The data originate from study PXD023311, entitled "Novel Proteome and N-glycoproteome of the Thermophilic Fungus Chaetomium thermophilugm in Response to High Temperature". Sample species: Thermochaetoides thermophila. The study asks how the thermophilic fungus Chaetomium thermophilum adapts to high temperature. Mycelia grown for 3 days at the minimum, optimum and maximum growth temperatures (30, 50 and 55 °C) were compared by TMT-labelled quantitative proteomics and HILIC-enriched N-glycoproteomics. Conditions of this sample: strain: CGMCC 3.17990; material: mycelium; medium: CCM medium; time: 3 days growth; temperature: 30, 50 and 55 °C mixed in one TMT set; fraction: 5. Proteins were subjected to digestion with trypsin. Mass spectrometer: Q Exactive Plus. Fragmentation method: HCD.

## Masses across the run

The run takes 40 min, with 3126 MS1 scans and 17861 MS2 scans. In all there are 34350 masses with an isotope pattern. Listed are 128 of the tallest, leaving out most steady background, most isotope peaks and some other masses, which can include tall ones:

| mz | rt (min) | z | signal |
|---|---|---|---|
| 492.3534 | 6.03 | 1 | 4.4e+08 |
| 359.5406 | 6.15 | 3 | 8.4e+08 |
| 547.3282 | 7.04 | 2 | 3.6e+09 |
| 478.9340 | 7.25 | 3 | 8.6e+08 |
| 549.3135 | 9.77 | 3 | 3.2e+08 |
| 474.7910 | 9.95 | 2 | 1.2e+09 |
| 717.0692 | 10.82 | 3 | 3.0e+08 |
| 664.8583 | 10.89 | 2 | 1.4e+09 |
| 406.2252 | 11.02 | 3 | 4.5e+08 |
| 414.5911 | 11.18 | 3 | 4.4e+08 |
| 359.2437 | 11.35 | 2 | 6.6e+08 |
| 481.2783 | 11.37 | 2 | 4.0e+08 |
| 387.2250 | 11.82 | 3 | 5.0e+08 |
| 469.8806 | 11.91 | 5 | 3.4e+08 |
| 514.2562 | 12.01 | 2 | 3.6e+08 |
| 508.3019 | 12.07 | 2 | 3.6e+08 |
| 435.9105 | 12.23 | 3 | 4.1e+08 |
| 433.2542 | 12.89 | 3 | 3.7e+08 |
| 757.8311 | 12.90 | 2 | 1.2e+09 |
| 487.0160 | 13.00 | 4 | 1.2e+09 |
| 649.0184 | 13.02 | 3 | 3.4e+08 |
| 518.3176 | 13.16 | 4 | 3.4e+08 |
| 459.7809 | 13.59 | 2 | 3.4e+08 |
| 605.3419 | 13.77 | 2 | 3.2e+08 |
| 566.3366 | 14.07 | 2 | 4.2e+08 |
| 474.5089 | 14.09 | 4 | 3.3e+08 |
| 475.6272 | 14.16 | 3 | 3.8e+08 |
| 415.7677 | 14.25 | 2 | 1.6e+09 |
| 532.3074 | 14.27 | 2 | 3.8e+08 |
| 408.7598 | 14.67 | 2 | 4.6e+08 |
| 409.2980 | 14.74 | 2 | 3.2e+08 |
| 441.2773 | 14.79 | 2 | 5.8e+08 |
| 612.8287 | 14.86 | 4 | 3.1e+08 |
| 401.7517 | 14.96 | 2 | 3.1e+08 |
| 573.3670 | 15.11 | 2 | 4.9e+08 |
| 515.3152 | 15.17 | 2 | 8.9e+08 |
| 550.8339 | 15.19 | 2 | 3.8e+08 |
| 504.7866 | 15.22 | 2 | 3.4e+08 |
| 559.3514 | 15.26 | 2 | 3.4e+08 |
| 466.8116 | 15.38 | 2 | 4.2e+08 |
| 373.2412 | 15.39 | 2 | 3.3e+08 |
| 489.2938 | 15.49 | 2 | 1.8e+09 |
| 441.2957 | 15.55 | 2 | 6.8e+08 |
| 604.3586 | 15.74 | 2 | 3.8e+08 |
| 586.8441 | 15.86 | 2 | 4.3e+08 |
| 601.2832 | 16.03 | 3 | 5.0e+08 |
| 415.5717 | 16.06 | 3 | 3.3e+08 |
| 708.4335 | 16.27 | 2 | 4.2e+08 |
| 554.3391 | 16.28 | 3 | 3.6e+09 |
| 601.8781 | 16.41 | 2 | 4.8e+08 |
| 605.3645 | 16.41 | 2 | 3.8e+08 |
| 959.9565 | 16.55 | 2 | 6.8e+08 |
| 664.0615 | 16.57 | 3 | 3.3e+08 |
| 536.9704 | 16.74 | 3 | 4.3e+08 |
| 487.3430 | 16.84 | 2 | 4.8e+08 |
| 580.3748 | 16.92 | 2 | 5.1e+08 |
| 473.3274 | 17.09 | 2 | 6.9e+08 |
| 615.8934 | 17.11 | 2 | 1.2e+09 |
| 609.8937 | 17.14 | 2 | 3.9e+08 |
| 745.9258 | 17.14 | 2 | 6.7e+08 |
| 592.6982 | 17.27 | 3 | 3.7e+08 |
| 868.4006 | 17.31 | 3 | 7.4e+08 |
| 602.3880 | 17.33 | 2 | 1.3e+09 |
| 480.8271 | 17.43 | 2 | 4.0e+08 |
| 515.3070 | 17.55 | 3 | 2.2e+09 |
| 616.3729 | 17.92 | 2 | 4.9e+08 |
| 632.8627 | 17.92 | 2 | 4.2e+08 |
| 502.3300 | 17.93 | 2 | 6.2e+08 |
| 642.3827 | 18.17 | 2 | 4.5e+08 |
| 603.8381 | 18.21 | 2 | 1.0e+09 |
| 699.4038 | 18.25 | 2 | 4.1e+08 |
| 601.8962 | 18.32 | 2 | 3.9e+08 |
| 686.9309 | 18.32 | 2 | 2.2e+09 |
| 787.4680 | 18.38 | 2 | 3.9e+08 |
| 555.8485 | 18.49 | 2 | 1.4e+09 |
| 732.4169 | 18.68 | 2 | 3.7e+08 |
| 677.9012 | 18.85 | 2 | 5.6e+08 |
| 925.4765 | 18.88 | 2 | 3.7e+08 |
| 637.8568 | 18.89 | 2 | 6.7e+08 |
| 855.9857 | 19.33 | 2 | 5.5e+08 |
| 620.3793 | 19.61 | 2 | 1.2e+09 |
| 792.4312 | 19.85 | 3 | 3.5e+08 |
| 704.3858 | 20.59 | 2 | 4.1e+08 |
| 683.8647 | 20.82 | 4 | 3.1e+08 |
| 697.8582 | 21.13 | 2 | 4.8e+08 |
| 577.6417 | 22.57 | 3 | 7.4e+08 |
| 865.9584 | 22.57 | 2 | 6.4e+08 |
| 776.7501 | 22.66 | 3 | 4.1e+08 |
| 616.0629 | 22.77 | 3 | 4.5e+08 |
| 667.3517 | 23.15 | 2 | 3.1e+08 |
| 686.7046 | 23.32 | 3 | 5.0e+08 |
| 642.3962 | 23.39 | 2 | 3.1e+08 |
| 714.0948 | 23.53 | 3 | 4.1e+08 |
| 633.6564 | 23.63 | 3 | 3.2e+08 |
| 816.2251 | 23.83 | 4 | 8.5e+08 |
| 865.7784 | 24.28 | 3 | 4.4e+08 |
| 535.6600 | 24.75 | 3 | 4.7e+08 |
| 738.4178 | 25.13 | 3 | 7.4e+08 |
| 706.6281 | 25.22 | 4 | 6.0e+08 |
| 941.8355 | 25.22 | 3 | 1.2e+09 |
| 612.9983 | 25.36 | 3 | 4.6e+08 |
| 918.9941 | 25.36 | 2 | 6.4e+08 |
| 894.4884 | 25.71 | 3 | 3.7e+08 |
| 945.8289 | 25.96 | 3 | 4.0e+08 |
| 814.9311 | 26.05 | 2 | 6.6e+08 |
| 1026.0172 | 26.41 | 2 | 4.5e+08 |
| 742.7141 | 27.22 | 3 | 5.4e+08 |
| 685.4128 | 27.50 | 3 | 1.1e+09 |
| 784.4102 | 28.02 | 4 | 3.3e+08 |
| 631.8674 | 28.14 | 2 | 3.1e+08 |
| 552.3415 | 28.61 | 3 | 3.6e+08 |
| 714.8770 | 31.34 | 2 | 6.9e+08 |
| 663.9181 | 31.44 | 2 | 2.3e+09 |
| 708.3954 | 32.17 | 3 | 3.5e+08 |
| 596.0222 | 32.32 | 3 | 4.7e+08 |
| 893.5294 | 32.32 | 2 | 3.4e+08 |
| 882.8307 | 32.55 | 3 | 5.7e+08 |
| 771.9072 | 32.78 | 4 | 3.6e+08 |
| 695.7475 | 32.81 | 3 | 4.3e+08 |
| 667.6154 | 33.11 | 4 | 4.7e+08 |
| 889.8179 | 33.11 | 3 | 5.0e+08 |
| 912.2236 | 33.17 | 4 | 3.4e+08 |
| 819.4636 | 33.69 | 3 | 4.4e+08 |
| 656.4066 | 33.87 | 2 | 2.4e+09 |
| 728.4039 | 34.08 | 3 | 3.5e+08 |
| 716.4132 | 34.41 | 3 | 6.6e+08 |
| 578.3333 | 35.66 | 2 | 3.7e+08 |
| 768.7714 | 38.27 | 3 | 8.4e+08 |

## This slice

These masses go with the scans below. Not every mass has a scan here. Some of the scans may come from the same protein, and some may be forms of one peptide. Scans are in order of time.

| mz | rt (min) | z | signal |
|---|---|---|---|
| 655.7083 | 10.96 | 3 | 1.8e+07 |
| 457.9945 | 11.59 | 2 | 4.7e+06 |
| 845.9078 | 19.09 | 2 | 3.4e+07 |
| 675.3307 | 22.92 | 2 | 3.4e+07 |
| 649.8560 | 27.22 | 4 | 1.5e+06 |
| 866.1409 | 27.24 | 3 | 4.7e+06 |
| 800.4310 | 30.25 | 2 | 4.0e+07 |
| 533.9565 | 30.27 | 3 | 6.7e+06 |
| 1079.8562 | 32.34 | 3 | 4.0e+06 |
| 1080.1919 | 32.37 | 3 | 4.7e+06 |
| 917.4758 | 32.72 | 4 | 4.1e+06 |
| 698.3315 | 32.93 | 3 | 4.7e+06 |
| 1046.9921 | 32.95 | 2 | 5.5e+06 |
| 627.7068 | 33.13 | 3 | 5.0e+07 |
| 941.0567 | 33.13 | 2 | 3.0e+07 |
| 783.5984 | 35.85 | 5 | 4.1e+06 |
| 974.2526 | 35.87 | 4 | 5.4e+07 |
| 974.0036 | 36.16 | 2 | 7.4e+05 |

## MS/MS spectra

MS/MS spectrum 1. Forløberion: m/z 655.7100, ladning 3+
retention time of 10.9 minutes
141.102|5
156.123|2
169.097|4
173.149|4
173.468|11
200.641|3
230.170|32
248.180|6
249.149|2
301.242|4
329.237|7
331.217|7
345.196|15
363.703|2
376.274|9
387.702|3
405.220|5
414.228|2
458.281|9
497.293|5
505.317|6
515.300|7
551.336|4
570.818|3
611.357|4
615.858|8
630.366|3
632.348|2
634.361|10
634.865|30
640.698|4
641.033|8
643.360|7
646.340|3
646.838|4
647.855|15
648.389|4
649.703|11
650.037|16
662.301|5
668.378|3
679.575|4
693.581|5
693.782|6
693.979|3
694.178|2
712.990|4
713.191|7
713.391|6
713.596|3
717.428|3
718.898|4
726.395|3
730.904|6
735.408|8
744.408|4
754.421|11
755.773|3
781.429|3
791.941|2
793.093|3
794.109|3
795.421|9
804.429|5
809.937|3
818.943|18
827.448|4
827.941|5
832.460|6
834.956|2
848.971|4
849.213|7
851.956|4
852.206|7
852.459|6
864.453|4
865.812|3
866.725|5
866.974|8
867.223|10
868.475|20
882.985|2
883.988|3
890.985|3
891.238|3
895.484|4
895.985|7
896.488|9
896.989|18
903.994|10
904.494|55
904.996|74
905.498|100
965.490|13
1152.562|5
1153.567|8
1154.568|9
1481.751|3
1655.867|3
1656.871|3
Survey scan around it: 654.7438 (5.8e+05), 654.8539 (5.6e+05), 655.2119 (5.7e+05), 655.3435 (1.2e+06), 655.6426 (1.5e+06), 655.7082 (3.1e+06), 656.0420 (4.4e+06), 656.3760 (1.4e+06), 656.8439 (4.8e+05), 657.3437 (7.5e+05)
Explained peaks:
m/z 376.274: y1 +K(tmt)
m/z 505.317: y2 +E
m/z 634.361: y3 +E
m/z 735.408: y4 +T
m/z 864.453: y5 +E
m/z 611.357: y6(2+) +K(tmt)
m/z 668.378: y7(2+) +N
m/z 718.898: y8(2+) +T
m/z 754.421: y9(2+) +A
m/z 818.943: y10(2+) +E
m/z 329.237: b1 +(tmt)-V
m/z 458.281: b2 +E
m/z 630.366: b4 +AT
m/z 744.408: b5 +N
m/z 551.336: b6(2+) +K(tmt)
m/z 615.858: b7(2+) +E
m/z 730.904: b9(2+) +TE
m/z 795.421: b10(2+) +E
m/z 809.937: y10-H2O(2+)
m/z 726.395: b5-H2O
m/z 301.242: a1
m/z 649.703: parent-H2O(3+)
m/z 650.037: parent-NH3(3+)
m/z 230.170: cleaved tag
Leading candidate: (tmt)-VEATNK(tmt)ETEEK(tmt) (prob. 99%)

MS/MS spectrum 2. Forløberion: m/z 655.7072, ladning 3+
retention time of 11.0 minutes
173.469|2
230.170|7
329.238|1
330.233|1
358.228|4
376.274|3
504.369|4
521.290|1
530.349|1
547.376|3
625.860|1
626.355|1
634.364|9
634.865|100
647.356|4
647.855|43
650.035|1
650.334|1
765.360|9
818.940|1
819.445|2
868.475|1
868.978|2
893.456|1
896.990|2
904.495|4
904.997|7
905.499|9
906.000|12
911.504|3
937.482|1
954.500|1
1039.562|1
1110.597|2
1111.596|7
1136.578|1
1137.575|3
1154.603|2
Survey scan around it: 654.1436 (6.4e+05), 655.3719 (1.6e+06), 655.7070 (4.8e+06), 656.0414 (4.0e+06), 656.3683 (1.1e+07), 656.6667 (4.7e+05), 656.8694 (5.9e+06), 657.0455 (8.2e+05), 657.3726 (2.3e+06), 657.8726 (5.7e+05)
The same precursor as scan 1 and at about the same time. Shared peaks include that scan's b1, y1, y3 and y10(2+).
Explained peaks:
m/z 376.274: y1 +K(tmt)
m/z 634.364: y3 +EE
m/z 818.940: y10(2+)
m/z 329.238: b1 +(tmt)-V
m/z 650.035: parent-NH3(3+)
m/z 230.170: cleaved tag
m/z 819.445: y10(2+) iso1
Leading candidate: (tmt)-VEATNK(tmt)ETEEK(tmt) (prob. 90%)

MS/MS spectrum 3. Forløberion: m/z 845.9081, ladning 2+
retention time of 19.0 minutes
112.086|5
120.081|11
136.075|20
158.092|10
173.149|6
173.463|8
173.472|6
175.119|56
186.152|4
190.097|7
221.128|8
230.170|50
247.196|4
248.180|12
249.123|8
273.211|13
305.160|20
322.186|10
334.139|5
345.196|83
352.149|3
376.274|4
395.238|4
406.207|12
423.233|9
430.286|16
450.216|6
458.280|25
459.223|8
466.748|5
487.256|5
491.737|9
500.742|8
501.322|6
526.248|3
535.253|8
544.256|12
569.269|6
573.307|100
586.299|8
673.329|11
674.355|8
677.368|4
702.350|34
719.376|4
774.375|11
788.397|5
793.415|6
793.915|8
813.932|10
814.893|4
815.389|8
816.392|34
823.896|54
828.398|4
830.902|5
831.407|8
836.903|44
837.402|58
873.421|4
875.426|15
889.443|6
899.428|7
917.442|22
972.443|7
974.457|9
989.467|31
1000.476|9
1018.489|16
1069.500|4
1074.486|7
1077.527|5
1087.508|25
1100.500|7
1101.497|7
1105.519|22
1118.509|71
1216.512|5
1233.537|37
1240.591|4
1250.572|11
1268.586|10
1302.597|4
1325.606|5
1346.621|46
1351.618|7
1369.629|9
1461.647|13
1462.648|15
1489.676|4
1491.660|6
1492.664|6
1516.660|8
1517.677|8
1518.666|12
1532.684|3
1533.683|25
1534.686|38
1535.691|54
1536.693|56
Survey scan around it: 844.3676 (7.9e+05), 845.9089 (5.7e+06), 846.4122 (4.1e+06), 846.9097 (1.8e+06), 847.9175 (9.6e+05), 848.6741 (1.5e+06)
Explained peaks:
m/z 175.119: y1 +R
m/z 322.186: y2 +F
m/z 423.233: y3 +T
m/z 586.299: y4 +Y
m/z 673.329: y5 +S
m/z 774.375: y6 +T
m/z 875.426: y7 +T
m/z 989.467: y8 +N
m/z 1118.509: y9 +E
m/z 1233.537: y10 +D
m/z 1346.621: y11 +I
m/z 345.196: b1 +(tmt)-D
m/z 458.280: b2 +I
m/z 573.307: b3 +D
m/z 702.350: b4 +E
m/z 816.392: b5 +N
m/z 917.442: b6 +T
m/z 1018.489: b7 +T
m/z 1105.519: b8 +S
m/z 1268.586: b9 +Y
m/z 1369.629: b10 +T
m/z 158.092: y1-NH3
m/z 305.160: y2-NH3
m/z 406.207: y3-NH3
m/z 569.269: y4-NH3
m/z 972.443: y8-NH3
m/z 1100.500: y9-H2O
m/z 1216.512: y10-NH3
m/z 899.428: b6-H2O
m/z 1000.476: b7-H2O
m/z 1087.508: b8-H2O
m/z 1250.572: b9-H2O
m/z 1351.618: b10-H2O
m/z 430.286: a2
m/z 674.355: a4
m/z 788.397: a5
m/z 889.443: a6
m/z 1077.527: a8
m/z 1240.591: a9
m/z 836.903: parent-H2O(2+)
m/z 837.402: parent-NH3(2+)
m/z 221.128: internal-TF-CO
m/z 249.123: internal-TF
m/z 334.139: internal-TSY-H2O
m/z 352.149: internal-TSY
m/z 112.086: imm. R-NH3
m/z 120.081: imm. F
m/z 136.075: imm. Y
m/z 230.170: cleaved tag
m/z 1101.497: y9-H2O iso1
Leading candidate: (tmt)-DIDENTTSYTFR (prob. 99%)

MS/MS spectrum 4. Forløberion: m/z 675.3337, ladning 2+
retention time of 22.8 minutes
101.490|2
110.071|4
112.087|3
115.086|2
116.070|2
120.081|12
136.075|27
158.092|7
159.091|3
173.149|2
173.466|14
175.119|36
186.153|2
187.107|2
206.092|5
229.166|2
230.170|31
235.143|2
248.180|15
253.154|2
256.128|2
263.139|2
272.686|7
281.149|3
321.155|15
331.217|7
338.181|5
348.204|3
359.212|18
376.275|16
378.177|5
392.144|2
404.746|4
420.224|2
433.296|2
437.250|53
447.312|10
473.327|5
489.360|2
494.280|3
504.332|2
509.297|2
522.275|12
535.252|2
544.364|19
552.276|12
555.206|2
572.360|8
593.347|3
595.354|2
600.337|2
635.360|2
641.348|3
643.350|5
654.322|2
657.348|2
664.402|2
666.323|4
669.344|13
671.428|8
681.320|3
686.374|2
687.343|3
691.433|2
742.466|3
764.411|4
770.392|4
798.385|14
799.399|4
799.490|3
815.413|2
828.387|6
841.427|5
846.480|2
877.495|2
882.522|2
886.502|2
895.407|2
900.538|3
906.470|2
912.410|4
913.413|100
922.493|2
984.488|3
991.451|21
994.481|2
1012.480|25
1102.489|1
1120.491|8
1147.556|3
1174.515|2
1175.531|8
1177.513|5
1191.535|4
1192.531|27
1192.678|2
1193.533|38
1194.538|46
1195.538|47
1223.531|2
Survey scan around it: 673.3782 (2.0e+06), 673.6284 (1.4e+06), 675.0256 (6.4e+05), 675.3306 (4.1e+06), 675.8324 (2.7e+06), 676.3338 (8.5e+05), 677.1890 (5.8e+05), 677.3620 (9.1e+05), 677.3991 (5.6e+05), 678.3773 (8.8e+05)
Explained peaks:
m/z 175.119: y1 +R
m/z 338.181: y2 +Y
m/z 437.250: y3 +V
m/z 552.276: y4 +D
m/z 681.320: y5 +E
m/z 828.387: y6 +F
m/z 991.451: y7 +Y
m/z 359.212: b1 +(tmt)-E
m/z 522.275: b2 +Y
m/z 669.344: b3 +F
m/z 798.385: b4 +E
m/z 913.413: b5 +D
m/z 1012.480: b6 +V
m/z 158.092: y1-NH3
m/z 321.155: y2-NH3
m/z 420.224: y3-NH3
m/z 535.252: y4-NH3
m/z 895.407: b5-H2O
m/z 331.217: a1
m/z 494.280: a2
m/z 641.348: a3
m/z 770.392: a4
m/z 984.488: a6
m/z 666.323: parent-H2O(2+)
m/z 235.143: internal-VY-CO
m/z 263.139: internal-VY
m/z 392.144: internal-FED
m/z 555.206: internal-YFED
m/z 112.087: imm. R-NH3
m/z 120.081: imm. F
m/z 136.075: imm. Y
m/z 230.170: cleaved tag
Leading candidate: (tmt)-EYFEDVYR (prob. 99%)

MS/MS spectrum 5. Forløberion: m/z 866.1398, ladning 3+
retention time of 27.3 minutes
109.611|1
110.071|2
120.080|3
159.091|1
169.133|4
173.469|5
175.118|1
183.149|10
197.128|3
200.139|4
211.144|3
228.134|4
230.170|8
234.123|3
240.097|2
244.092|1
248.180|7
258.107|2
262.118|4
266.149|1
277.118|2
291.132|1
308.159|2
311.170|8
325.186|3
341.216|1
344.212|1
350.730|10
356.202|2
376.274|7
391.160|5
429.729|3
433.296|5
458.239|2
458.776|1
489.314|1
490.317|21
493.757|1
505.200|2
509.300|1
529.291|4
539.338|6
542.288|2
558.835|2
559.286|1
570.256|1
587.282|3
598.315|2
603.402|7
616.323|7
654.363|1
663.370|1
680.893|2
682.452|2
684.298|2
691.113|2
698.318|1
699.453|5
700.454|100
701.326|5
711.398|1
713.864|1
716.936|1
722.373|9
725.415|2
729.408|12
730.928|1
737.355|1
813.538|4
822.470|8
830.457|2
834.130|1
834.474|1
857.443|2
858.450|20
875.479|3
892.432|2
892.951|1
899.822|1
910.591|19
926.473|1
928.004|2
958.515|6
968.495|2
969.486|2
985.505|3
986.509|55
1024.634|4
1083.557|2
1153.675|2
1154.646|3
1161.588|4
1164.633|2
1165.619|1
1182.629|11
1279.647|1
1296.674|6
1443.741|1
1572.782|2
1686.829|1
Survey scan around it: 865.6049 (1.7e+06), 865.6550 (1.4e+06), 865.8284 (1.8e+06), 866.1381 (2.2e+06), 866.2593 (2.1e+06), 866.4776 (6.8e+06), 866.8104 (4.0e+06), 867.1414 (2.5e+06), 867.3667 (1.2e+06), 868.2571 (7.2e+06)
Explained peaks:
m/z 376.274: y1 +K(tmt)
m/z 433.296: y2 +G
m/z 490.317: y3 +G
m/z 603.402: y4 +L
m/z 700.454: y5 +P
m/z 350.730: y5(2+)
m/z 813.538: y6 +I
m/z 910.591: y7 +P
m/z 1024.634: y8 +N
m/z 1153.675: y9 +E
m/z 344.212: b1 +(tmt)-N
m/z 529.291: b3 +GQ
m/z 616.323: b4 +S
m/z 729.408: b5 +I
m/z 858.450: b6 +E
m/z 986.509: b7 +Q
m/z 1083.557: b8 +P
m/z 1182.629: b9 +V
m/z 1296.674: b10 +N
m/z 1443.741: b11 +F
m/z 1572.782: b12 +E
m/z 1686.829: b13 +N
m/z 598.315: b4-H2O
m/z 711.398: b5-H2O
m/z 968.495: b7-H2O
m/z 969.486: b7-NH3
m/z 1279.647: b10-NH3
m/z 830.457: a6
m/z 958.515: a7
m/z 169.133: internal-PV-CO
m/z 183.149: internal-PI-CO
m/z 197.128: internal-PV
m/z 211.144: internal-PI
m/z 228.134: internal-LGG
m/z 234.123: internal-NF-CO
m/z 240.097: internal-EQ-H2O
m/z 244.092: internal-EN
m/z 258.107: internal-EQ
m/z 262.118: internal-NF
m/z 277.118: internal-FE
m/z 311.170: internal-PVN
m/z 325.186: internal-QPV
m/z 391.160: internal-NFE
m/z 458.239: internal-PVNF
m/z 505.200: internal-NFEN
m/z 587.282: internal-PVNFE
m/z 701.326: internal-PVNFEN
m/z 120.080: imm. F
m/z 230.170: cleaved tag
Leading candidate: (tmt)-NGQSIEQPVNFENPIPLGGK(tmt) (prob. 99%)

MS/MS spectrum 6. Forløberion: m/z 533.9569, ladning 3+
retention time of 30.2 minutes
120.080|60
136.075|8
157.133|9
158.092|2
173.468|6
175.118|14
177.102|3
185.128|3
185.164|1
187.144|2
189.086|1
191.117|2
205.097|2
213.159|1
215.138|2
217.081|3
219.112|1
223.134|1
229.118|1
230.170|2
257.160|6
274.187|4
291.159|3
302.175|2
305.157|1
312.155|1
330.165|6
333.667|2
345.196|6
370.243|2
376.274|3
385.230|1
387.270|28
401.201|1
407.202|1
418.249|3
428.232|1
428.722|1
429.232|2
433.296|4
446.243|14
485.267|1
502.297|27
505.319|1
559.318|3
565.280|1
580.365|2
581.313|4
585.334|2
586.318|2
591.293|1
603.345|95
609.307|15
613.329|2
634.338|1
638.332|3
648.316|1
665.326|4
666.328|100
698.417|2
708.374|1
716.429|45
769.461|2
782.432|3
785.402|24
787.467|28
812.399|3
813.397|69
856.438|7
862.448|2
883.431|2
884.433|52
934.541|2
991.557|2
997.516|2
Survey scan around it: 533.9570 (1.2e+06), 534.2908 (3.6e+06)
Explained peaks:
m/z 175.118: y1 +R
m/z 274.187: y2 +V
m/z 387.270: y3 +I
m/z 502.297: y4 +D
m/z 603.345: y5 +T
m/z 302.175: y5(2+)
m/z 716.429: y6 +I
m/z 787.467: y7 +A
m/z 934.541: y8 +F
m/z 991.557: y9 +G
m/z 345.196: b1 +(tmt)-D
m/z 446.243: b2 +T
m/z 609.307: b3 +Y
m/z 666.328: b4 +G
m/z 813.397: b5 +F
m/z 884.433: b6 +A
m/z 997.516: b7 +I
m/z 158.092: y1-NH3
m/z 257.160: y2-NH3
m/z 370.243: y3-NH3
m/z 485.267: y4-NH3
m/z 585.334: y5-H2O
m/z 586.318: y5-NH3
m/z 698.417: y6-H2O
m/z 769.461: y7-H2O
m/z 385.230: y7-H2O(2+)
m/z 428.232: b2-H2O
m/z 591.293: b3-H2O
m/z 648.316: b4-H2O
m/z 418.249: a2
m/z 581.313: a3
m/z 638.332: a4
m/z 785.402: a5
m/z 856.438: a6
m/z 157.133: internal-AI-CO
m/z 177.102: internal-GF-CO
m/z 185.128: internal-AI
m/z 185.164: internal-IV-CO
m/z 187.144: internal-IT-CO
m/z 189.086: internal-TD-CO
m/z 191.117: internal-FA-CO
m/z 205.097: internal-GF
m/z 213.159: internal-IV
m/z 215.138: internal-IT
m/z 217.081: internal-TD
m/z 219.112: internal-FA
m/z 229.118: internal-DI
m/z 312.155: internal-ITD-H2O
m/z 330.165: internal-ITD
m/z 401.201: internal-AITD
m/z 429.232: internal-TDIV
m/z 120.080: imm. F
m/z 136.075: imm. Y
m/z 230.170: cleaved tag
Leading candidate: (tmt)-DTYGFAITDIVR (prob. 99%)

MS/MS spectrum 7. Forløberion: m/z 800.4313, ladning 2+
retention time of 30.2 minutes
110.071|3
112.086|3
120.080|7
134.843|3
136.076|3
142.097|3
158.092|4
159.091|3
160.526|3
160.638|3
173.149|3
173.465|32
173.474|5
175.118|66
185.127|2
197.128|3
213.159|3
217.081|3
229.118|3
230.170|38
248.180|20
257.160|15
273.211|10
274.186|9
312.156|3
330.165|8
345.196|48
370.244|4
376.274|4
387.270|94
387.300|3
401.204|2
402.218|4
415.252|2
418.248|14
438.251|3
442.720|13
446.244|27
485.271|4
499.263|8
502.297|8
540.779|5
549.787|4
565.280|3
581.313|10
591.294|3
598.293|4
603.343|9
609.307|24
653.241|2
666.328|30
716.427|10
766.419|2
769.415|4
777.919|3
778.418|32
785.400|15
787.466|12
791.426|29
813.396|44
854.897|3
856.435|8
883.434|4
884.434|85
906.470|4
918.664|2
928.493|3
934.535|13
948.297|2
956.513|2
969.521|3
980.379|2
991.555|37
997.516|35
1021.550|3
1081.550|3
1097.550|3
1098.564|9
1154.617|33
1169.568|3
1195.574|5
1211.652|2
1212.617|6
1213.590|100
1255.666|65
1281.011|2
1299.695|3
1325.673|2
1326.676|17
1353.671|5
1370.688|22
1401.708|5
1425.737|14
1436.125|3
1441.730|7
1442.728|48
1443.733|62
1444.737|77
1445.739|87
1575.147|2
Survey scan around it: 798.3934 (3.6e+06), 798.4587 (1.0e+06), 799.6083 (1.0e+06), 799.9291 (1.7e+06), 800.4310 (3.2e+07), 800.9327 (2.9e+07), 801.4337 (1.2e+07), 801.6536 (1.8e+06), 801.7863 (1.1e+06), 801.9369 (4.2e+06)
Same neutral mass as scan 6, at another charge and at about the same time. Shared peaks include that scan's y2, y3, y4, y5, y6, y7, y8 and y9.
Explained peaks:
m/z 175.118: y1 +R
m/z 274.186: y2 +V
m/z 387.270: y3 +I
m/z 502.297: y4 +D
m/z 603.343: y5 +T
m/z 716.427: y6 +I
m/z 787.466: y7 +A
m/z 934.535: y8 +F
m/z 991.555: y9 +G
m/z 1154.617: y10 +Y
m/z 1255.666: y11 +T
m/z 345.196: b1 +(tmt)-D
m/z 446.244: b2 +T
m/z 609.307: b3 +Y
m/z 666.328: b4 +G
m/z 813.396: b5 +F
m/z 884.434: b6 +A
m/z 997.516: b7 +I
m/z 1098.564: b8 +T
m/z 1213.590: b9 +D
m/z 1326.676: b10 +I
m/z 1425.737: b11 +V
m/z 158.092: y1-NH3
m/z 257.160: y2-NH3
m/z 370.244: y3-NH3
m/z 485.271: y4-NH3
m/z 591.294: b3-H2O
m/z 1195.574: b9-H2O
m/z 418.248: a2
m/z 581.313: a3
m/z 785.400: a5
m/z 856.435: a6
m/z 969.521: a7
m/z 791.426: parent-H2O(2+)
m/z 185.127: internal-AI
m/z 213.159: internal-IV
m/z 217.081: internal-TD
m/z 229.118: internal-DI
m/z 312.156: internal-ITD-H2O
m/z 330.165: internal-ITD
m/z 401.204: internal-AITD
m/z 112.086: imm. R-NH3
m/z 120.080: imm. F
m/z 136.076: imm. Y
m/z 230.170: cleaved tag
Leading candidate: (tmt)-DTYGFAITDIVR (prob. 99%)

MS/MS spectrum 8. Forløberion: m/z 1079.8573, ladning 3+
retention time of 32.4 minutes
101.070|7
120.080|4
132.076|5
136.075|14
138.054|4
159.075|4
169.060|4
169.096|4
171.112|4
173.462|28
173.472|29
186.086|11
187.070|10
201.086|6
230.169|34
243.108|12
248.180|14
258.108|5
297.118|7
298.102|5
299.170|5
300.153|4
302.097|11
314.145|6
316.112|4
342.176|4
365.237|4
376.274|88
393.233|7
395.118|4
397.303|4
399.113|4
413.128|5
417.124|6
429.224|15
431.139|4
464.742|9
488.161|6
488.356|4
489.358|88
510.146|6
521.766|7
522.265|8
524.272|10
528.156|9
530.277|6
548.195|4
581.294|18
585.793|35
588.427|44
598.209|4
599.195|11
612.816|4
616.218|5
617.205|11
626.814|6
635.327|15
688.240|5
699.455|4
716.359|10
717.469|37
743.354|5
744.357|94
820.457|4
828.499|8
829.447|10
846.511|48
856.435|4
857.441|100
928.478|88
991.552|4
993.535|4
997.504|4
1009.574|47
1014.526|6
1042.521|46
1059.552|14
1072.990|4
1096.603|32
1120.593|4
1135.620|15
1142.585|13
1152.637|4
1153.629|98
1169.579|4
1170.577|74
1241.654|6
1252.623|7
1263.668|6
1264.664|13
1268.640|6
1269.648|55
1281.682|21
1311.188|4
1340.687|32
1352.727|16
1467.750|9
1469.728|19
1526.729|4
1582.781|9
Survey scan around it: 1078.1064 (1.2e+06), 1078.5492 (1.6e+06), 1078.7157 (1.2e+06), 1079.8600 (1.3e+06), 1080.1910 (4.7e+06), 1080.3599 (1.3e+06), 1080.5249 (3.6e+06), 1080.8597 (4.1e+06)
Explained peaks:
m/z 376.274: y1 +K(tmt)
m/z 489.358: y2 +L
m/z 588.427: y3 +V
m/z 717.469: y4 +E
m/z 846.511: y5 +E
m/z 1009.574: y6 +Y
m/z 1096.603: y7 +S
m/z 1153.629: y8 +G
m/z 1281.682: y9 +Q
m/z 1352.727: y10 +A
m/z 1467.750: y11 +D
m/z 1582.781: y12 +D
m/z 393.233: b1 +(tmt)-Y
m/z 524.272: b2 +M
m/z 581.294: b3 +G
m/z 744.357: b4 +Y
m/z 857.441: b5 +I
m/z 928.478: b6 +A
m/z 1042.521: b7 +N
m/z 1170.577: b8 +Q
m/z 1269.648: b9 +V
m/z 1340.687: b10 +A
m/z 1469.728: b11 +E
m/z 699.455: y4-H2O
m/z 828.499: y5-H2O
m/z 1135.620: y8-H2O
m/z 1263.668: y9-H2O
m/z 1264.664: y9-NH3
m/z 1252.623: b9-NH3
m/z 365.237: a1
m/z 716.359: a4
m/z 829.447: a5
m/z 1014.526: a7
m/z 1142.585: a8
m/z 1241.654: a9
m/z 159.075: internal-EG-CO
m/z 169.060: internal-EG-H2O
m/z 171.112: internal-VA
m/z 186.086: internal-AN
m/z 187.070: internal-EG
m/z 201.086: internal-AE
m/z 243.108: internal-NQ
m/z 258.108: internal-AEG
m/z 298.102: internal-EGE-H2O
m/z 299.170: internal-IAN
m/z 300.153: internal-VAE
m/z 302.097: internal-GED
m/z 314.145: internal-ANQ
m/z 316.112: internal-EGE
m/z 342.176: internal-NQV
m/z 417.124: internal-GEDD
m/z 431.139: internal-EGED
m/z 101.070: imm. Q
m/z 136.075: imm. Y
m/z 230.169: cleaved tag
Leading candidate: (tmt)-YMGYIANQVAEGEDDAQGSYEEVLK(tmt) (prob. 99%)

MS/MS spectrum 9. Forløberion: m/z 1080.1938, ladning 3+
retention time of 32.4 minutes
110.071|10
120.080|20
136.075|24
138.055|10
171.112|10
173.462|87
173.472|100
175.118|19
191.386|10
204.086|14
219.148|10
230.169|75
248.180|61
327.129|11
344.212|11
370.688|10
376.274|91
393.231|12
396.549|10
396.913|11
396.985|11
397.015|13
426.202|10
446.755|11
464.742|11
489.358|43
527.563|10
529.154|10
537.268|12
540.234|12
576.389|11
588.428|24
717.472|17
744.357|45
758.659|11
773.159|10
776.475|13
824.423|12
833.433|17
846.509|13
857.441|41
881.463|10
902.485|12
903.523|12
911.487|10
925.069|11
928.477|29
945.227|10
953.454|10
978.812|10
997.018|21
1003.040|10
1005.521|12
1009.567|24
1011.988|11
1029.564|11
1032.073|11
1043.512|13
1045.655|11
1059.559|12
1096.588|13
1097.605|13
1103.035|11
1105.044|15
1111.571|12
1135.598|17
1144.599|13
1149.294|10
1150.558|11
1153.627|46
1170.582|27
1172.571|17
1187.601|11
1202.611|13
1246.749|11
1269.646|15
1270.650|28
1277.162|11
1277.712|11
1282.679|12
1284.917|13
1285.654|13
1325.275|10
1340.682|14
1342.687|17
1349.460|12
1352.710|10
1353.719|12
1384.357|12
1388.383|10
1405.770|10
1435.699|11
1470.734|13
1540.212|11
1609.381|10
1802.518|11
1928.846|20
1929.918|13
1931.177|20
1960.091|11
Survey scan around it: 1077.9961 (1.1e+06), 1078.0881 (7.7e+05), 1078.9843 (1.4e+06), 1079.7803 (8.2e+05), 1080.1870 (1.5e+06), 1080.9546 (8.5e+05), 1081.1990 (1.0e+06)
Explained peaks:
m/z 376.274: y1 +K(tmt)
m/z 489.358: y2 +L
m/z 588.428: y3 +V
m/z 717.472: y4 +E
m/z 846.509: y5 +E
m/z 1009.567: y6 +Y
m/z 1153.627: y8 +GS
m/z 1352.710: y10 +AQ
m/z 393.231: b1 +(tmt)-Y
m/z 744.357: b4 +MGY
m/z 857.441: b5 +I
m/z 928.477: b6 +A
m/z 1170.582: b8 +NQ
m/z 1269.646: b9 +V
m/z 1340.682: b10 +A
m/z 136.075: imm. Y
m/z 230.169: cleaved tag
m/z 1270.650: b9 iso1
m/z 1353.719: y10 iso1
Leading candidate: (tmt)-YMGYIANQVAEGEDDAQGSYEEVLK(tmt) picked at isotope +1 (prob. 98%)

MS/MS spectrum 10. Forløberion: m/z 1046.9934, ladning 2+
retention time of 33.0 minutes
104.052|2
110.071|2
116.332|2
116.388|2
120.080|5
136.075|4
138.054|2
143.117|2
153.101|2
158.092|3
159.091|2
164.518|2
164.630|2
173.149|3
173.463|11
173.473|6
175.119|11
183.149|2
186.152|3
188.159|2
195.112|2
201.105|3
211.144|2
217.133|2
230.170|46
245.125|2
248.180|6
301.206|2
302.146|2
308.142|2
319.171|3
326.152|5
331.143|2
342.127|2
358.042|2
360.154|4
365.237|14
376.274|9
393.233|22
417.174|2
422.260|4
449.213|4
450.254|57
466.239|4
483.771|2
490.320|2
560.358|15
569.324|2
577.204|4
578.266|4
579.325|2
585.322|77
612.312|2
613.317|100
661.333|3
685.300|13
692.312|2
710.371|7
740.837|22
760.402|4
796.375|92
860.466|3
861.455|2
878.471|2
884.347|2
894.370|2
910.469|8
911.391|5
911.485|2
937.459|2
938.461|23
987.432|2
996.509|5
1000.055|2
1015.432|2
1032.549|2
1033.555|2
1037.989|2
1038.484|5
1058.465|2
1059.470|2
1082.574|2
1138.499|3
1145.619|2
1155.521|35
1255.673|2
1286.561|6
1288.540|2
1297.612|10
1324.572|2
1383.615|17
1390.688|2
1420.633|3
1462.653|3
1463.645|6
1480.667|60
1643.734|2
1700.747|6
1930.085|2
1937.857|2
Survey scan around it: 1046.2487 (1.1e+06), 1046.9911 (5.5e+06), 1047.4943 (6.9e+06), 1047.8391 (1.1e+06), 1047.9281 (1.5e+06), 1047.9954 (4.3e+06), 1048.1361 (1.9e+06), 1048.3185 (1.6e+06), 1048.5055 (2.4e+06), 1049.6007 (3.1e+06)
Explained peaks:
m/z 175.119: y1 +R
m/z 319.171: y3 +GS
m/z 466.239: y4 +F
m/z 579.325: y5 +L
m/z 796.375: y7 +GC(cam)
m/z 1058.465: y9 +FD
m/z 1155.521: y10 +P
m/z 578.266: y10(2+)
m/z 1286.561: y11 +M
m/z 1383.615: y12 +P
m/z 692.312: y12(2+)
m/z 1480.667: y13 +P
m/z 740.837: y13(2+)
m/z 1643.734: y14 +Y
m/z 1700.747: y15 +G
m/z 393.233: b1 +(tmt)-Y
m/z 450.254: b2 +G
m/z 613.317: b3 +Y
m/z 710.371: b4 +P
m/z 938.461: b6 +PM
m/z 1297.612: b9 +PFD
m/z 158.092: y1-NH3
m/z 245.125: y2-NH3
m/z 302.146: y3-NH3
m/z 449.213: y4-NH3
m/z 894.370: y8-NH3
m/z 1138.499: y10-NH3
m/z 1462.653: y13-H2O
m/z 1463.645: y13-NH3
m/z 365.237: a1
m/z 422.260: a2
m/z 585.322: a3
m/z 910.469: a6
m/z 1037.989: parent-H2O(2+)
m/z 1038.484: parent-NH3(2+)
m/z 195.112: internal-PP
m/z 326.152: internal-PPM
m/z 331.143: internal-GC(cam)L
m/z 360.154: internal-PFD
m/z 417.174: internal-PFDG
m/z 577.204: internal-PFDGC(cam)
m/z 685.300: internal-PPMPFD
m/z 104.052: imm. M
m/z 120.080: imm. F
m/z 136.075: imm. Y
m/z 230.170: cleaved tag
m/z 1059.470: y9 iso1
Leading candidate: (tmt)-YGYPPMPFDGC(cam)LFGSR (prob. 99%)

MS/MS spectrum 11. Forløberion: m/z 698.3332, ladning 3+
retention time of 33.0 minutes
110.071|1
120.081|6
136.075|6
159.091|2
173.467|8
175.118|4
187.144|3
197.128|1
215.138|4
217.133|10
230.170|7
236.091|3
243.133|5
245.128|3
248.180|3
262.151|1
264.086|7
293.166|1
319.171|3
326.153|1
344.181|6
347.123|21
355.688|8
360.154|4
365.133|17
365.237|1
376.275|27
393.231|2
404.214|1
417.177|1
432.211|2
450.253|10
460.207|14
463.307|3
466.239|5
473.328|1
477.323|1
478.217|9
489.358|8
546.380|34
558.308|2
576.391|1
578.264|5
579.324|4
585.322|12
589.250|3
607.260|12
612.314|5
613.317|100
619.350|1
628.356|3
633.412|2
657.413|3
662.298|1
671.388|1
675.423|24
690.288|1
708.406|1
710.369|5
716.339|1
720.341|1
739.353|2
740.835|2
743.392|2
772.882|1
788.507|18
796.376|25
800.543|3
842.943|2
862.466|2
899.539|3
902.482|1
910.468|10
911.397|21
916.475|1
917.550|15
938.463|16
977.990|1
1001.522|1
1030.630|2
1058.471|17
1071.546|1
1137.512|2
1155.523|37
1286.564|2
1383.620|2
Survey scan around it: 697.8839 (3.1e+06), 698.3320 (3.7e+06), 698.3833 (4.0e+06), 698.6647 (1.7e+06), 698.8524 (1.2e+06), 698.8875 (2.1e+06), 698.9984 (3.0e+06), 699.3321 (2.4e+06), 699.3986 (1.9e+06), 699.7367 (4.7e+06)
The same neutral mass as scan 10, in a different charge state and at about the same time. The peaks in common include scan 10's y5, y7, y9, y10, y10(2+), y11, y12 and y13(2+).
Explained peaks:
m/z 175.118: y1 +R
m/z 262.151: y2 +S
m/z 319.171: y3 +G
m/z 466.239: y4 +F
m/z 579.324: y5 +L
m/z 739.353: y6 +C(cam)
m/z 796.376: y7 +G
m/z 911.397: y8 +D
m/z 1058.471: y9 +F
m/z 1155.523: y10 +P
m/z 578.264: y10(2+)
m/z 1286.564: y11 +M
m/z 1383.620: y12 +P
m/z 740.835: y13(2+) +P
m/z 393.231: b1 +(tmt)-Y
m/z 450.253: b2 +G
m/z 613.317: b3 +Y
m/z 710.369: b4 +P
m/z 938.463: b6 +PM
m/z 1137.512: y10-H2O
m/z 365.237: a1
m/z 585.322: a3
m/z 910.468: a6
m/z 217.133: internal-PF-CO
m/z 245.128: internal-PF
m/z 326.153: internal-PPM
m/z 360.154: internal-PFD
m/z 417.177: internal-PFDG
m/z 690.288: internal-PFDGC(cam)L
m/z 120.081: imm. F
m/z 136.075: imm. Y
m/z 230.170: cleaved tag
Leading candidate: (tmt)-YGYPPMPFDGC(cam)LFGSR (prob. 99%)

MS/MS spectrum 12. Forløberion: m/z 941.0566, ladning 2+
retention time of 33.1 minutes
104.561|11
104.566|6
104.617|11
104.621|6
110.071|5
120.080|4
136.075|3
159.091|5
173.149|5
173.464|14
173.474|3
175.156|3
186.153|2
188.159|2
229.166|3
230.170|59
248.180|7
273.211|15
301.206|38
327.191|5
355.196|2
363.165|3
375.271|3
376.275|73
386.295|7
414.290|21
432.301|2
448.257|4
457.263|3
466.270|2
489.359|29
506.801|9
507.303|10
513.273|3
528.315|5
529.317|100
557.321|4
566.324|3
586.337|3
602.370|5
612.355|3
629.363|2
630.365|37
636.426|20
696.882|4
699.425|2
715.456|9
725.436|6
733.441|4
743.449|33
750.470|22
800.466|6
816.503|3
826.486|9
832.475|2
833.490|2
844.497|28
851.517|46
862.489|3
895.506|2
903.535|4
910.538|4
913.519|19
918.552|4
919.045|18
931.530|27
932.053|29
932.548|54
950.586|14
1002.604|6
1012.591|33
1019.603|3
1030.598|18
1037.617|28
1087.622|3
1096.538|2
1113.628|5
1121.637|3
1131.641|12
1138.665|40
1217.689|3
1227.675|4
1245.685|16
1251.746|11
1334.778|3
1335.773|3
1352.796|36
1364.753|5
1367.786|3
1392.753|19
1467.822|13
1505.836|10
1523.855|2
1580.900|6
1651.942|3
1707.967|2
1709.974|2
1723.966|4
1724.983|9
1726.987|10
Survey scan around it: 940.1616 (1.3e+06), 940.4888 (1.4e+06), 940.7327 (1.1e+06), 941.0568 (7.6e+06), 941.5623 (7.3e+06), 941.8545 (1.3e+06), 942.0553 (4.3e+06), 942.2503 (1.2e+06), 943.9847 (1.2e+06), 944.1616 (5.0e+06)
Explained peaks:
m/z 376.275: y1 +K(tmt)
m/z 489.359: y2 +I
m/z 636.426: y3 +F
m/z 750.470: y4 +N
m/z 851.517: y5 +T
m/z 950.586: y6 +V
m/z 1037.617: y7 +S
m/z 1138.665: y8 +T
m/z 1251.746: y9 +L
m/z 1352.796: y10 +T
m/z 1467.822: y11 +D
m/z 1580.900: y12 +L
m/z 301.206: b1 +(tmt)-A
m/z 414.290: b2 +L
m/z 529.317: b3 +D
m/z 630.365: b4 +T
m/z 743.449: b5 +L
m/z 844.497: b6 +T
m/z 931.530: b7 +S
m/z 1030.598: b8 +V
m/z 1131.641: b9 +T
m/z 1245.685: b10 +N
m/z 1392.753: b11 +F
m/z 1505.836: b12 +I
m/z 733.441: y4-NH3
m/z 1019.603: y7-H2O
m/z 1121.637: y8-NH3
m/z 1334.778: y10-H2O
m/z 1335.773: y10-NH3
m/z 612.355: b4-H2O
m/z 725.436: b5-H2O
m/z 826.486: b6-H2O
m/z 913.519: b7-H2O
m/z 1012.591: b8-H2O
m/z 1113.628: b9-H2O
m/z 1227.675: b10-H2O
m/z 273.211: a1
m/z 386.295: a2
m/z 602.370: a4
m/z 715.456: a5
m/z 816.503: a6
m/z 903.535: a7
m/z 1002.604: a8
m/z 1217.689: a10
m/z 1364.753: a11
m/z 932.053: parent-H2O(2+)
m/z 932.548: parent-NH3(2+)
m/z 363.165: internal-TNF
m/z 120.080: imm. F
m/z 230.170: cleaved tag
Leading candidate: (tmt)-ALDTLTSVTNFIK(tmt) (prob. 99%)

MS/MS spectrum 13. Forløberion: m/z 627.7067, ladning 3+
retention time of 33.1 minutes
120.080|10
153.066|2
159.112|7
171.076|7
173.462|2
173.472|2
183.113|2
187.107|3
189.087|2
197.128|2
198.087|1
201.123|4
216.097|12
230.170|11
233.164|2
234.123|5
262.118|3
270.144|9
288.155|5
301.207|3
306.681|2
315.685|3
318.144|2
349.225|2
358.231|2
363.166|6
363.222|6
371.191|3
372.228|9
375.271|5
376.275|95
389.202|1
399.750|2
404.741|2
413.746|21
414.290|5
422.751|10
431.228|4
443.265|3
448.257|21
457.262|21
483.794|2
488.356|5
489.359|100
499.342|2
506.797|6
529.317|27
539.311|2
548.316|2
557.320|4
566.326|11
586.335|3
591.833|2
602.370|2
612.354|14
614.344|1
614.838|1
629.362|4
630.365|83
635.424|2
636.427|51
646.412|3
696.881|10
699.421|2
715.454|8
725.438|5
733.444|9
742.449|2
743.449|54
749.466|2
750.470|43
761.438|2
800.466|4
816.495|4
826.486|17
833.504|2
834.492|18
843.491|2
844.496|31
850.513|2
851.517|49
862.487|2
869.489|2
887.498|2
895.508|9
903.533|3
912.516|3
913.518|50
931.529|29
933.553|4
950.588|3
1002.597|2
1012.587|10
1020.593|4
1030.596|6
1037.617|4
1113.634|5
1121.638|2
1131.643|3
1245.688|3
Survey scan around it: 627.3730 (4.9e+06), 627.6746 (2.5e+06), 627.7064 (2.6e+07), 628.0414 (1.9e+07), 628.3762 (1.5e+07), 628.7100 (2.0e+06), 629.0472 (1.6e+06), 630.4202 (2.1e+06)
The same neutral mass as scan 12, in a different charge state and at about the same time. The peaks in common include scan 12's b10, y1, y2, y3, y4, y5, y6 and y7.
Explained peaks:
m/z 376.275: y1 +K(tmt)
m/z 489.359: y2 +I
m/z 636.427: y3 +F
m/z 750.470: y4 +N
m/z 851.517: y5 +T
m/z 950.588: y6 +V
m/z 1037.617: y7 +S
m/z 301.207: b1 +(tmt)-A
m/z 414.290: b2 +L
m/z 529.317: b3 +D
m/z 630.365: b4 +T
m/z 743.449: b5 +L
m/z 844.496: b6 +T
m/z 931.529: b7 +S
m/z 1030.596: b8 +V
m/z 1131.643: b9 +T
m/z 1245.688: b10 +N
m/z 733.444: y4-NH3
m/z 833.504: y5-H2O
m/z 834.492: y5-NH3
m/z 933.553: y6-NH3
m/z 1020.593: y7-NH3
m/z 1121.638: y8-NH3
m/z 612.354: b4-H2O
m/z 725.438: b5-H2O
m/z 826.486: b6-H2O
m/z 913.518: b7-H2O
m/z 1012.587: b8-H2O
m/z 1113.634: b9-H2O
m/z 602.370: a4
m/z 715.454: a5
m/z 816.495: a6
m/z 903.533: a7
m/z 1002.597: a8
m/z 159.112: internal-SV-CO
m/z 171.076: internal-TS-H2O
m/z 183.113: internal-VT-H2O
m/z 187.107: internal-SV
m/z 189.087: internal-TS
m/z 198.087: internal-TN-H2O
m/z 201.123: internal-VT
m/z 216.097: internal-TN
m/z 234.123: internal-NF-CO
m/z 262.118: internal-NF
m/z 270.144: internal-TSV-H2O
m/z 288.155: internal-TSV
m/z 363.166: internal-TNF
m/z 389.202: internal-TSVT
m/z 120.080: imm. F
m/z 230.170: cleaved tag
Leading candidate: (tmt)-ALDTLTSVTNFIK(tmt) (prob. 99%)

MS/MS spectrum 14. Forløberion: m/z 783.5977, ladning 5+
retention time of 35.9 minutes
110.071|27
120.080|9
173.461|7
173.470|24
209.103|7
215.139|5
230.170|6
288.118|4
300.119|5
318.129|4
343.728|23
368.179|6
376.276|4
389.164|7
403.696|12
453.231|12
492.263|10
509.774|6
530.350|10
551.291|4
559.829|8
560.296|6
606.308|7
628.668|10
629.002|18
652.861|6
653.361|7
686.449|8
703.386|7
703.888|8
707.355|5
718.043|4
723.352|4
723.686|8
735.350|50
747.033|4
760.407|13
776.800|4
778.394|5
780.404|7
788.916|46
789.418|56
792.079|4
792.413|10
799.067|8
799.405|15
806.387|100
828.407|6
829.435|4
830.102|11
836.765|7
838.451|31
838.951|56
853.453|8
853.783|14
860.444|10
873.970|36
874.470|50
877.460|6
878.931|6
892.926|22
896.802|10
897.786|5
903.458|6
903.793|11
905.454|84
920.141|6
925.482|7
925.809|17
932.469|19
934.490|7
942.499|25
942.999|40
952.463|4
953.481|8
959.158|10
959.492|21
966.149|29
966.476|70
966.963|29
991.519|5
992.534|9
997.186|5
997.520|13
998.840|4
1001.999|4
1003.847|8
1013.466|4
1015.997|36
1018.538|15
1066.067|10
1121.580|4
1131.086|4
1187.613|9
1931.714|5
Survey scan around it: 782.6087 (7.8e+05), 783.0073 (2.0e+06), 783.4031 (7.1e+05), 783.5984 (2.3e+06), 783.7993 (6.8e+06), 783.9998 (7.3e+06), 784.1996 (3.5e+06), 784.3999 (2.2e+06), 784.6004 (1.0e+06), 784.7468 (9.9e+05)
Explained peaks:
m/z 376.276: y1 +K(tmt)
m/z 530.350: y3 +PG
m/z 686.449: y4 +R
m/z 343.728: y4(2+)
m/z 559.829: y8(2+)
m/z 652.861: y10(2+) +GE
m/z 703.386: y11(2+) +T
m/z 760.407: y12(2+) +N
m/z 788.916: y13(2+) +G
m/z 838.451: y14(2+) +V
m/z 873.970: y15(2+) +A
m/z 942.499: y16(2+) +H
m/z 628.668: y16(3+)
m/z 799.067: y20(3+)
m/z 836.765: y21(3+) +I
m/z 860.444: y22(3+) +A
m/z 903.458: y23(3+) +E
m/z 932.469: y24(3+) +S
m/z 966.149: y25(3+) +T
m/z 1003.847: y26(3+) +I
m/z 492.263: b2 +(tmt)-FD
m/z 606.308: b4 +GG
m/z 735.350: b5 +E
m/z 806.387: b6 +A
m/z 905.454: b7 +V
m/z 1018.538: b8 +I
m/z 780.404: y13-NH3(2+)
m/z 707.355: a5
m/z 778.394: a6
m/z 877.460: a7
m/z 209.103: internal-HA
m/z 215.139: internal-IT
m/z 288.118: internal-SEA
m/z 300.119: internal-TSE-H2O
m/z 318.129: internal-TSE
m/z 389.164: internal-TSEA
m/z 110.071: imm. H
m/z 120.080: imm. F
m/z 230.170: cleaved tag
m/z 629.002: y16(3+) iso1
m/z 653.361: y10(2+) iso1
m/z 703.888: y11(2+) iso1
m/z 789.418: y13(2+) iso1
m/z 799.405: y20(3+) iso1
m/z 838.951: y14(2+) iso1
m/z 874.470: y15(2+) iso1
m/z 903.793: y23(3+) iso1
m/z 942.999: y16(2+) iso1
m/z 966.476: y25(3+) iso1
Leading candidate: (tmt)-FDGGEAVITSEAINEFVHAVGNTGEAFVDRPGK(tmt), carrying a sodium ion in place of a proton (+21.982 Da) at an undetermined site (prob. 90%)

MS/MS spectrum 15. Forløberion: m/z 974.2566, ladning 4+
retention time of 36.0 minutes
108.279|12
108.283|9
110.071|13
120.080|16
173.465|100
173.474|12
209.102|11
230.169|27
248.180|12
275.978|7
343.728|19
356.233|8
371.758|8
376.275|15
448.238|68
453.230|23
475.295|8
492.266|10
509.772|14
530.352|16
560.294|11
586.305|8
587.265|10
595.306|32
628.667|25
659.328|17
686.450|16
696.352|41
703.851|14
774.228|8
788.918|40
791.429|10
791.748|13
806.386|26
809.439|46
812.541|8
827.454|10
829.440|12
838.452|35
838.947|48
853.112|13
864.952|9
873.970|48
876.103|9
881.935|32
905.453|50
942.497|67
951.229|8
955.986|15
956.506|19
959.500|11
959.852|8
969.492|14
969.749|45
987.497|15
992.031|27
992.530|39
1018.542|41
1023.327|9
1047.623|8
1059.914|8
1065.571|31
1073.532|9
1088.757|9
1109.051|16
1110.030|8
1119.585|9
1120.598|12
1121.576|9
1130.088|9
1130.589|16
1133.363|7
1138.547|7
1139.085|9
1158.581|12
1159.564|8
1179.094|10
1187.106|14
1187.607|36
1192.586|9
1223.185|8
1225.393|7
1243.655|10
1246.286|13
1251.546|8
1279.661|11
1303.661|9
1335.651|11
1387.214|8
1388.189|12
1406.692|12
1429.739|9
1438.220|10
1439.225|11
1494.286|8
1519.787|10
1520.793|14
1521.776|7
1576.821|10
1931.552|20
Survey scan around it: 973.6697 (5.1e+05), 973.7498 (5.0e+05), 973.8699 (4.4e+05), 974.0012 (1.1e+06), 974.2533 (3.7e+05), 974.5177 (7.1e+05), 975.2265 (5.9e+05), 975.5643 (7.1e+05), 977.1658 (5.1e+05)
Explained peaks:
m/z 376.275: y1 +K(tmt)
m/z 530.352: y3 +PG
m/z 686.450: y4 +R
m/z 343.728: y4(2+)
m/z 1047.623: y7 +FVD
m/z 1576.821: y13
m/z 788.918: y13(2+)
m/z 838.452: y14(2+) +V
m/z 873.970: y15(2+) +A
m/z 942.497: y16(2+) +H
m/z 628.667: y16(3+)
m/z 992.031: y17(2+) +V
m/z 1065.571: y18(2+) +F
m/z 1130.088: y19(2+) +E
m/z 791.748: y20(3+) +N
m/z 1243.655: y21(2+) +I
m/z 829.440: y21(3+)
m/z 853.112: y22(3+) +A
m/z 1387.214: y24(2+) +SE
m/z 1494.286: y26(2+) +IT
m/z 492.266: b2 +(tmt)-FD
m/z 806.386: b6
m/z 905.453: b7 +V
m/z 1018.542: b8 +I
m/z 1119.585: b9 +T
m/z 1335.651: b11 +SE
m/z 1406.692: b12 +A
m/z 1519.787: b13 +I
m/z 1073.532: b18(2+)
m/z 1109.051: b19(2+) +A
m/z 1158.581: b20(2+) +V
m/z 1187.106: b21(2+) +G
m/z 864.952: y15-H2O(2+)
m/z 969.492: parent-NH3(4+)
m/z 110.071: imm. H
m/z 120.080: imm. F
m/z 230.169: cleaved tag
m/z 838.947: y14(2+) iso1
m/z 969.749: parent-NH3(4+) iso1
m/z 992.530: y17(2+) iso1
m/z 1120.598: b9 iso1
m/z 1130.589: y19(2+) iso1
m/z 1187.607: b21(2+) iso1
m/z 1520.793: b13 iso1
Leading candidate: (tmt)-FDGGEAVITSEAINEFVHAVGNTGEAFVDRPGK(tmt) picked at isotope +2 (prob. 99%)

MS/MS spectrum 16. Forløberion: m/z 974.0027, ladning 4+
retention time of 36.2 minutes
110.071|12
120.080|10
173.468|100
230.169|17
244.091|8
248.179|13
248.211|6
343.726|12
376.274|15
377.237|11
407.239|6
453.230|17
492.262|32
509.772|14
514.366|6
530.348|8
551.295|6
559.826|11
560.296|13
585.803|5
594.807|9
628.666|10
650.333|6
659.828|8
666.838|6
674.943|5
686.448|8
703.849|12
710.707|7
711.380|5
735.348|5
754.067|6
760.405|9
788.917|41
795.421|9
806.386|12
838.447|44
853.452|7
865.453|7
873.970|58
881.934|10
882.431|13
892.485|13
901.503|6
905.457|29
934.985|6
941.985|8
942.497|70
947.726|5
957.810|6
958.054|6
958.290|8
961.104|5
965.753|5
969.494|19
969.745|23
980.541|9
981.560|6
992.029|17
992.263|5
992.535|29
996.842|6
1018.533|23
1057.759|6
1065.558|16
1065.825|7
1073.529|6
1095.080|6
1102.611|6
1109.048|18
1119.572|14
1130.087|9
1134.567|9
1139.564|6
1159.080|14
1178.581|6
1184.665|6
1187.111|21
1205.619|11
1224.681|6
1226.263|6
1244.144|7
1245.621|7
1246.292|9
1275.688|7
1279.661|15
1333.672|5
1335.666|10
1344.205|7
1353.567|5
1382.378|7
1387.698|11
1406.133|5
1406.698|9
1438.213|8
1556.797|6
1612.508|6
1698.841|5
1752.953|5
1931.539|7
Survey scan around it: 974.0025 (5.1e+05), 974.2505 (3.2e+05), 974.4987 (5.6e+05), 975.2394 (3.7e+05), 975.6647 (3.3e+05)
Explained peaks:
m/z 376.274: y1 +K(tmt)
m/z 530.348: y3 +PG
m/z 686.448: y4 +R
m/z 343.726: y4(2+)
m/z 559.826: y8(2+)
m/z 760.405: y12(2+)
m/z 788.917: y13(2+) +G
m/z 838.447: y14(2+) +V
m/z 873.970: y15(2+) +A
m/z 942.497: y16(2+) +H
m/z 628.666: y16(3+)
m/z 992.029: y17(2+) +V
m/z 1065.558: y18(2+) +F
m/z 710.707: y18(3+)
m/z 1130.087: y19(2+) +E
m/z 377.237: b1 +(tmt)-F
m/z 492.262: b2 +D
m/z 735.348: b5 +GGE
m/z 806.386: b6 +A
m/z 905.457: b7 +V
m/z 1018.533: b8 +I
m/z 1119.572: b9 +T
m/z 1335.666: b11 +SE
m/z 1406.698: b12 +A
m/z 1073.529: b18(2+)
m/z 1109.048: b19(2+) +A
m/z 1187.111: b21(2+) +VG
m/z 865.453: y15-NH3(2+)
m/z 1178.581: b21-NH3(2+)
m/z 969.494: parent-NH3(4+)
m/z 244.091: internal-NE
m/z 407.239: internal-VHAV
m/z 110.071: imm. H
m/z 120.080: imm. F
m/z 230.169: cleaved tag
m/z 969.745: parent-NH3(4+) iso1
m/z 992.535: y17(2+) iso1
Leading candidate: (tmt)-FDGGEAVITSEAINEFVHAVGNTGEAFVDRPGK(tmt) picked at isotope +1 (prob. 98%)

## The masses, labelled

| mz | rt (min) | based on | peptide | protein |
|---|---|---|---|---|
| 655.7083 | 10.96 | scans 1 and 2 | (tmt)-VEATNK(tmt)ETEEK(tmt) | Fatty acid synthase subunit beta (G0S867) |
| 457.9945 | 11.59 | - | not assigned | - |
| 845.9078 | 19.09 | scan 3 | (tmt)-DIDENTTSYTFR | Fatty acid synthase subunit beta (G0S867) |
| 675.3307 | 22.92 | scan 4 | (tmt)-EYFEDVYR | Fatty acid synthase subunit beta (G0S867) |
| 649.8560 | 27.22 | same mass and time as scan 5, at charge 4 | (tmt)-NGQSIEQPVNFENPIPLGGK(tmt) | Fatty acid synthase subunit beta (G0S867) |
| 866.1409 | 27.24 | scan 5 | (tmt)-NGQSIEQPVNFENPIPLGGK(tmt) | Fatty acid synthase subunit beta (G0S867) |
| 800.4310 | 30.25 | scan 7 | (tmt)-DTYGFAITDIVR | Fatty acid synthase subunit beta (G0S867) |
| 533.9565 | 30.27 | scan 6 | (tmt)-DTYGFAITDIVR | Fatty acid synthase subunit beta (G0S867) |
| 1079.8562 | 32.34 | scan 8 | (tmt)-YMGYIANQVAEGEDDAQGSYEEVLK(tmt) | Fatty acid synthase subunit beta (G0S867) |
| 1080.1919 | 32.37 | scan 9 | (tmt)-YMGYIANQVAEGEDDAQGSYEEVLK(tmt) picked at isotope +1 | Fatty acid synthase subunit beta (G0S867) |
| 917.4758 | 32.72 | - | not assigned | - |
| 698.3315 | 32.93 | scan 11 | (tmt)-YGYPPMPFDGC(cam)LFGSR | Fatty acid synthase subunit beta (G0S867) |
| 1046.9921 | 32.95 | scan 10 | (tmt)-YGYPPMPFDGC(cam)LFGSR | Fatty acid synthase subunit beta (G0S867) |
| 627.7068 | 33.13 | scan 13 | (tmt)-ALDTLTSVTNFIK(tmt) | Fatty acid synthase subunit beta (G0S867) |
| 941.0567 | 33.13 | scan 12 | (tmt)-ALDTLTSVTNFIK(tmt) | Fatty acid synthase subunit beta (G0S867) |
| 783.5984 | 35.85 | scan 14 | (tmt)-FDGGEAVITSEAINEFVHAVGNTGEAFVDRPGK(tmt) + a sodium ion in place of a proton (+21.982 Da) (site open) | Fatty acid synthase subunit beta (G0S867) |
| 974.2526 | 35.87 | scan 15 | (tmt)-FDGGEAVITSEAINEFVHAVGNTGEAFVDRPGK(tmt) picked at isotope +2 | Fatty acid synthase subunit beta (G0S867) |
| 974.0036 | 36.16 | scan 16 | (tmt)-FDGGEAVITSEAINEFVHAVGNTGEAFVDRPGK(tmt) picked at isotope +1 | Fatty acid synthase subunit beta (G0S867) |

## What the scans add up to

- Scans 1, 2, 3, 4, 5, 6, 7, 8, 9, 10, 11, 12, 13, 14, 15 and 16: 9 peptides of Fatty acid synthase subunit beta (CTHT_0037750, G0S867, Chaetomium thermophilum). These scans cover residues 79-103, 801-816, 1309-1341, 1550-1569, 1670-1680, 1731-1742, 1786-1797, 1938-1950 and 2056-2063 of its 2122 residues.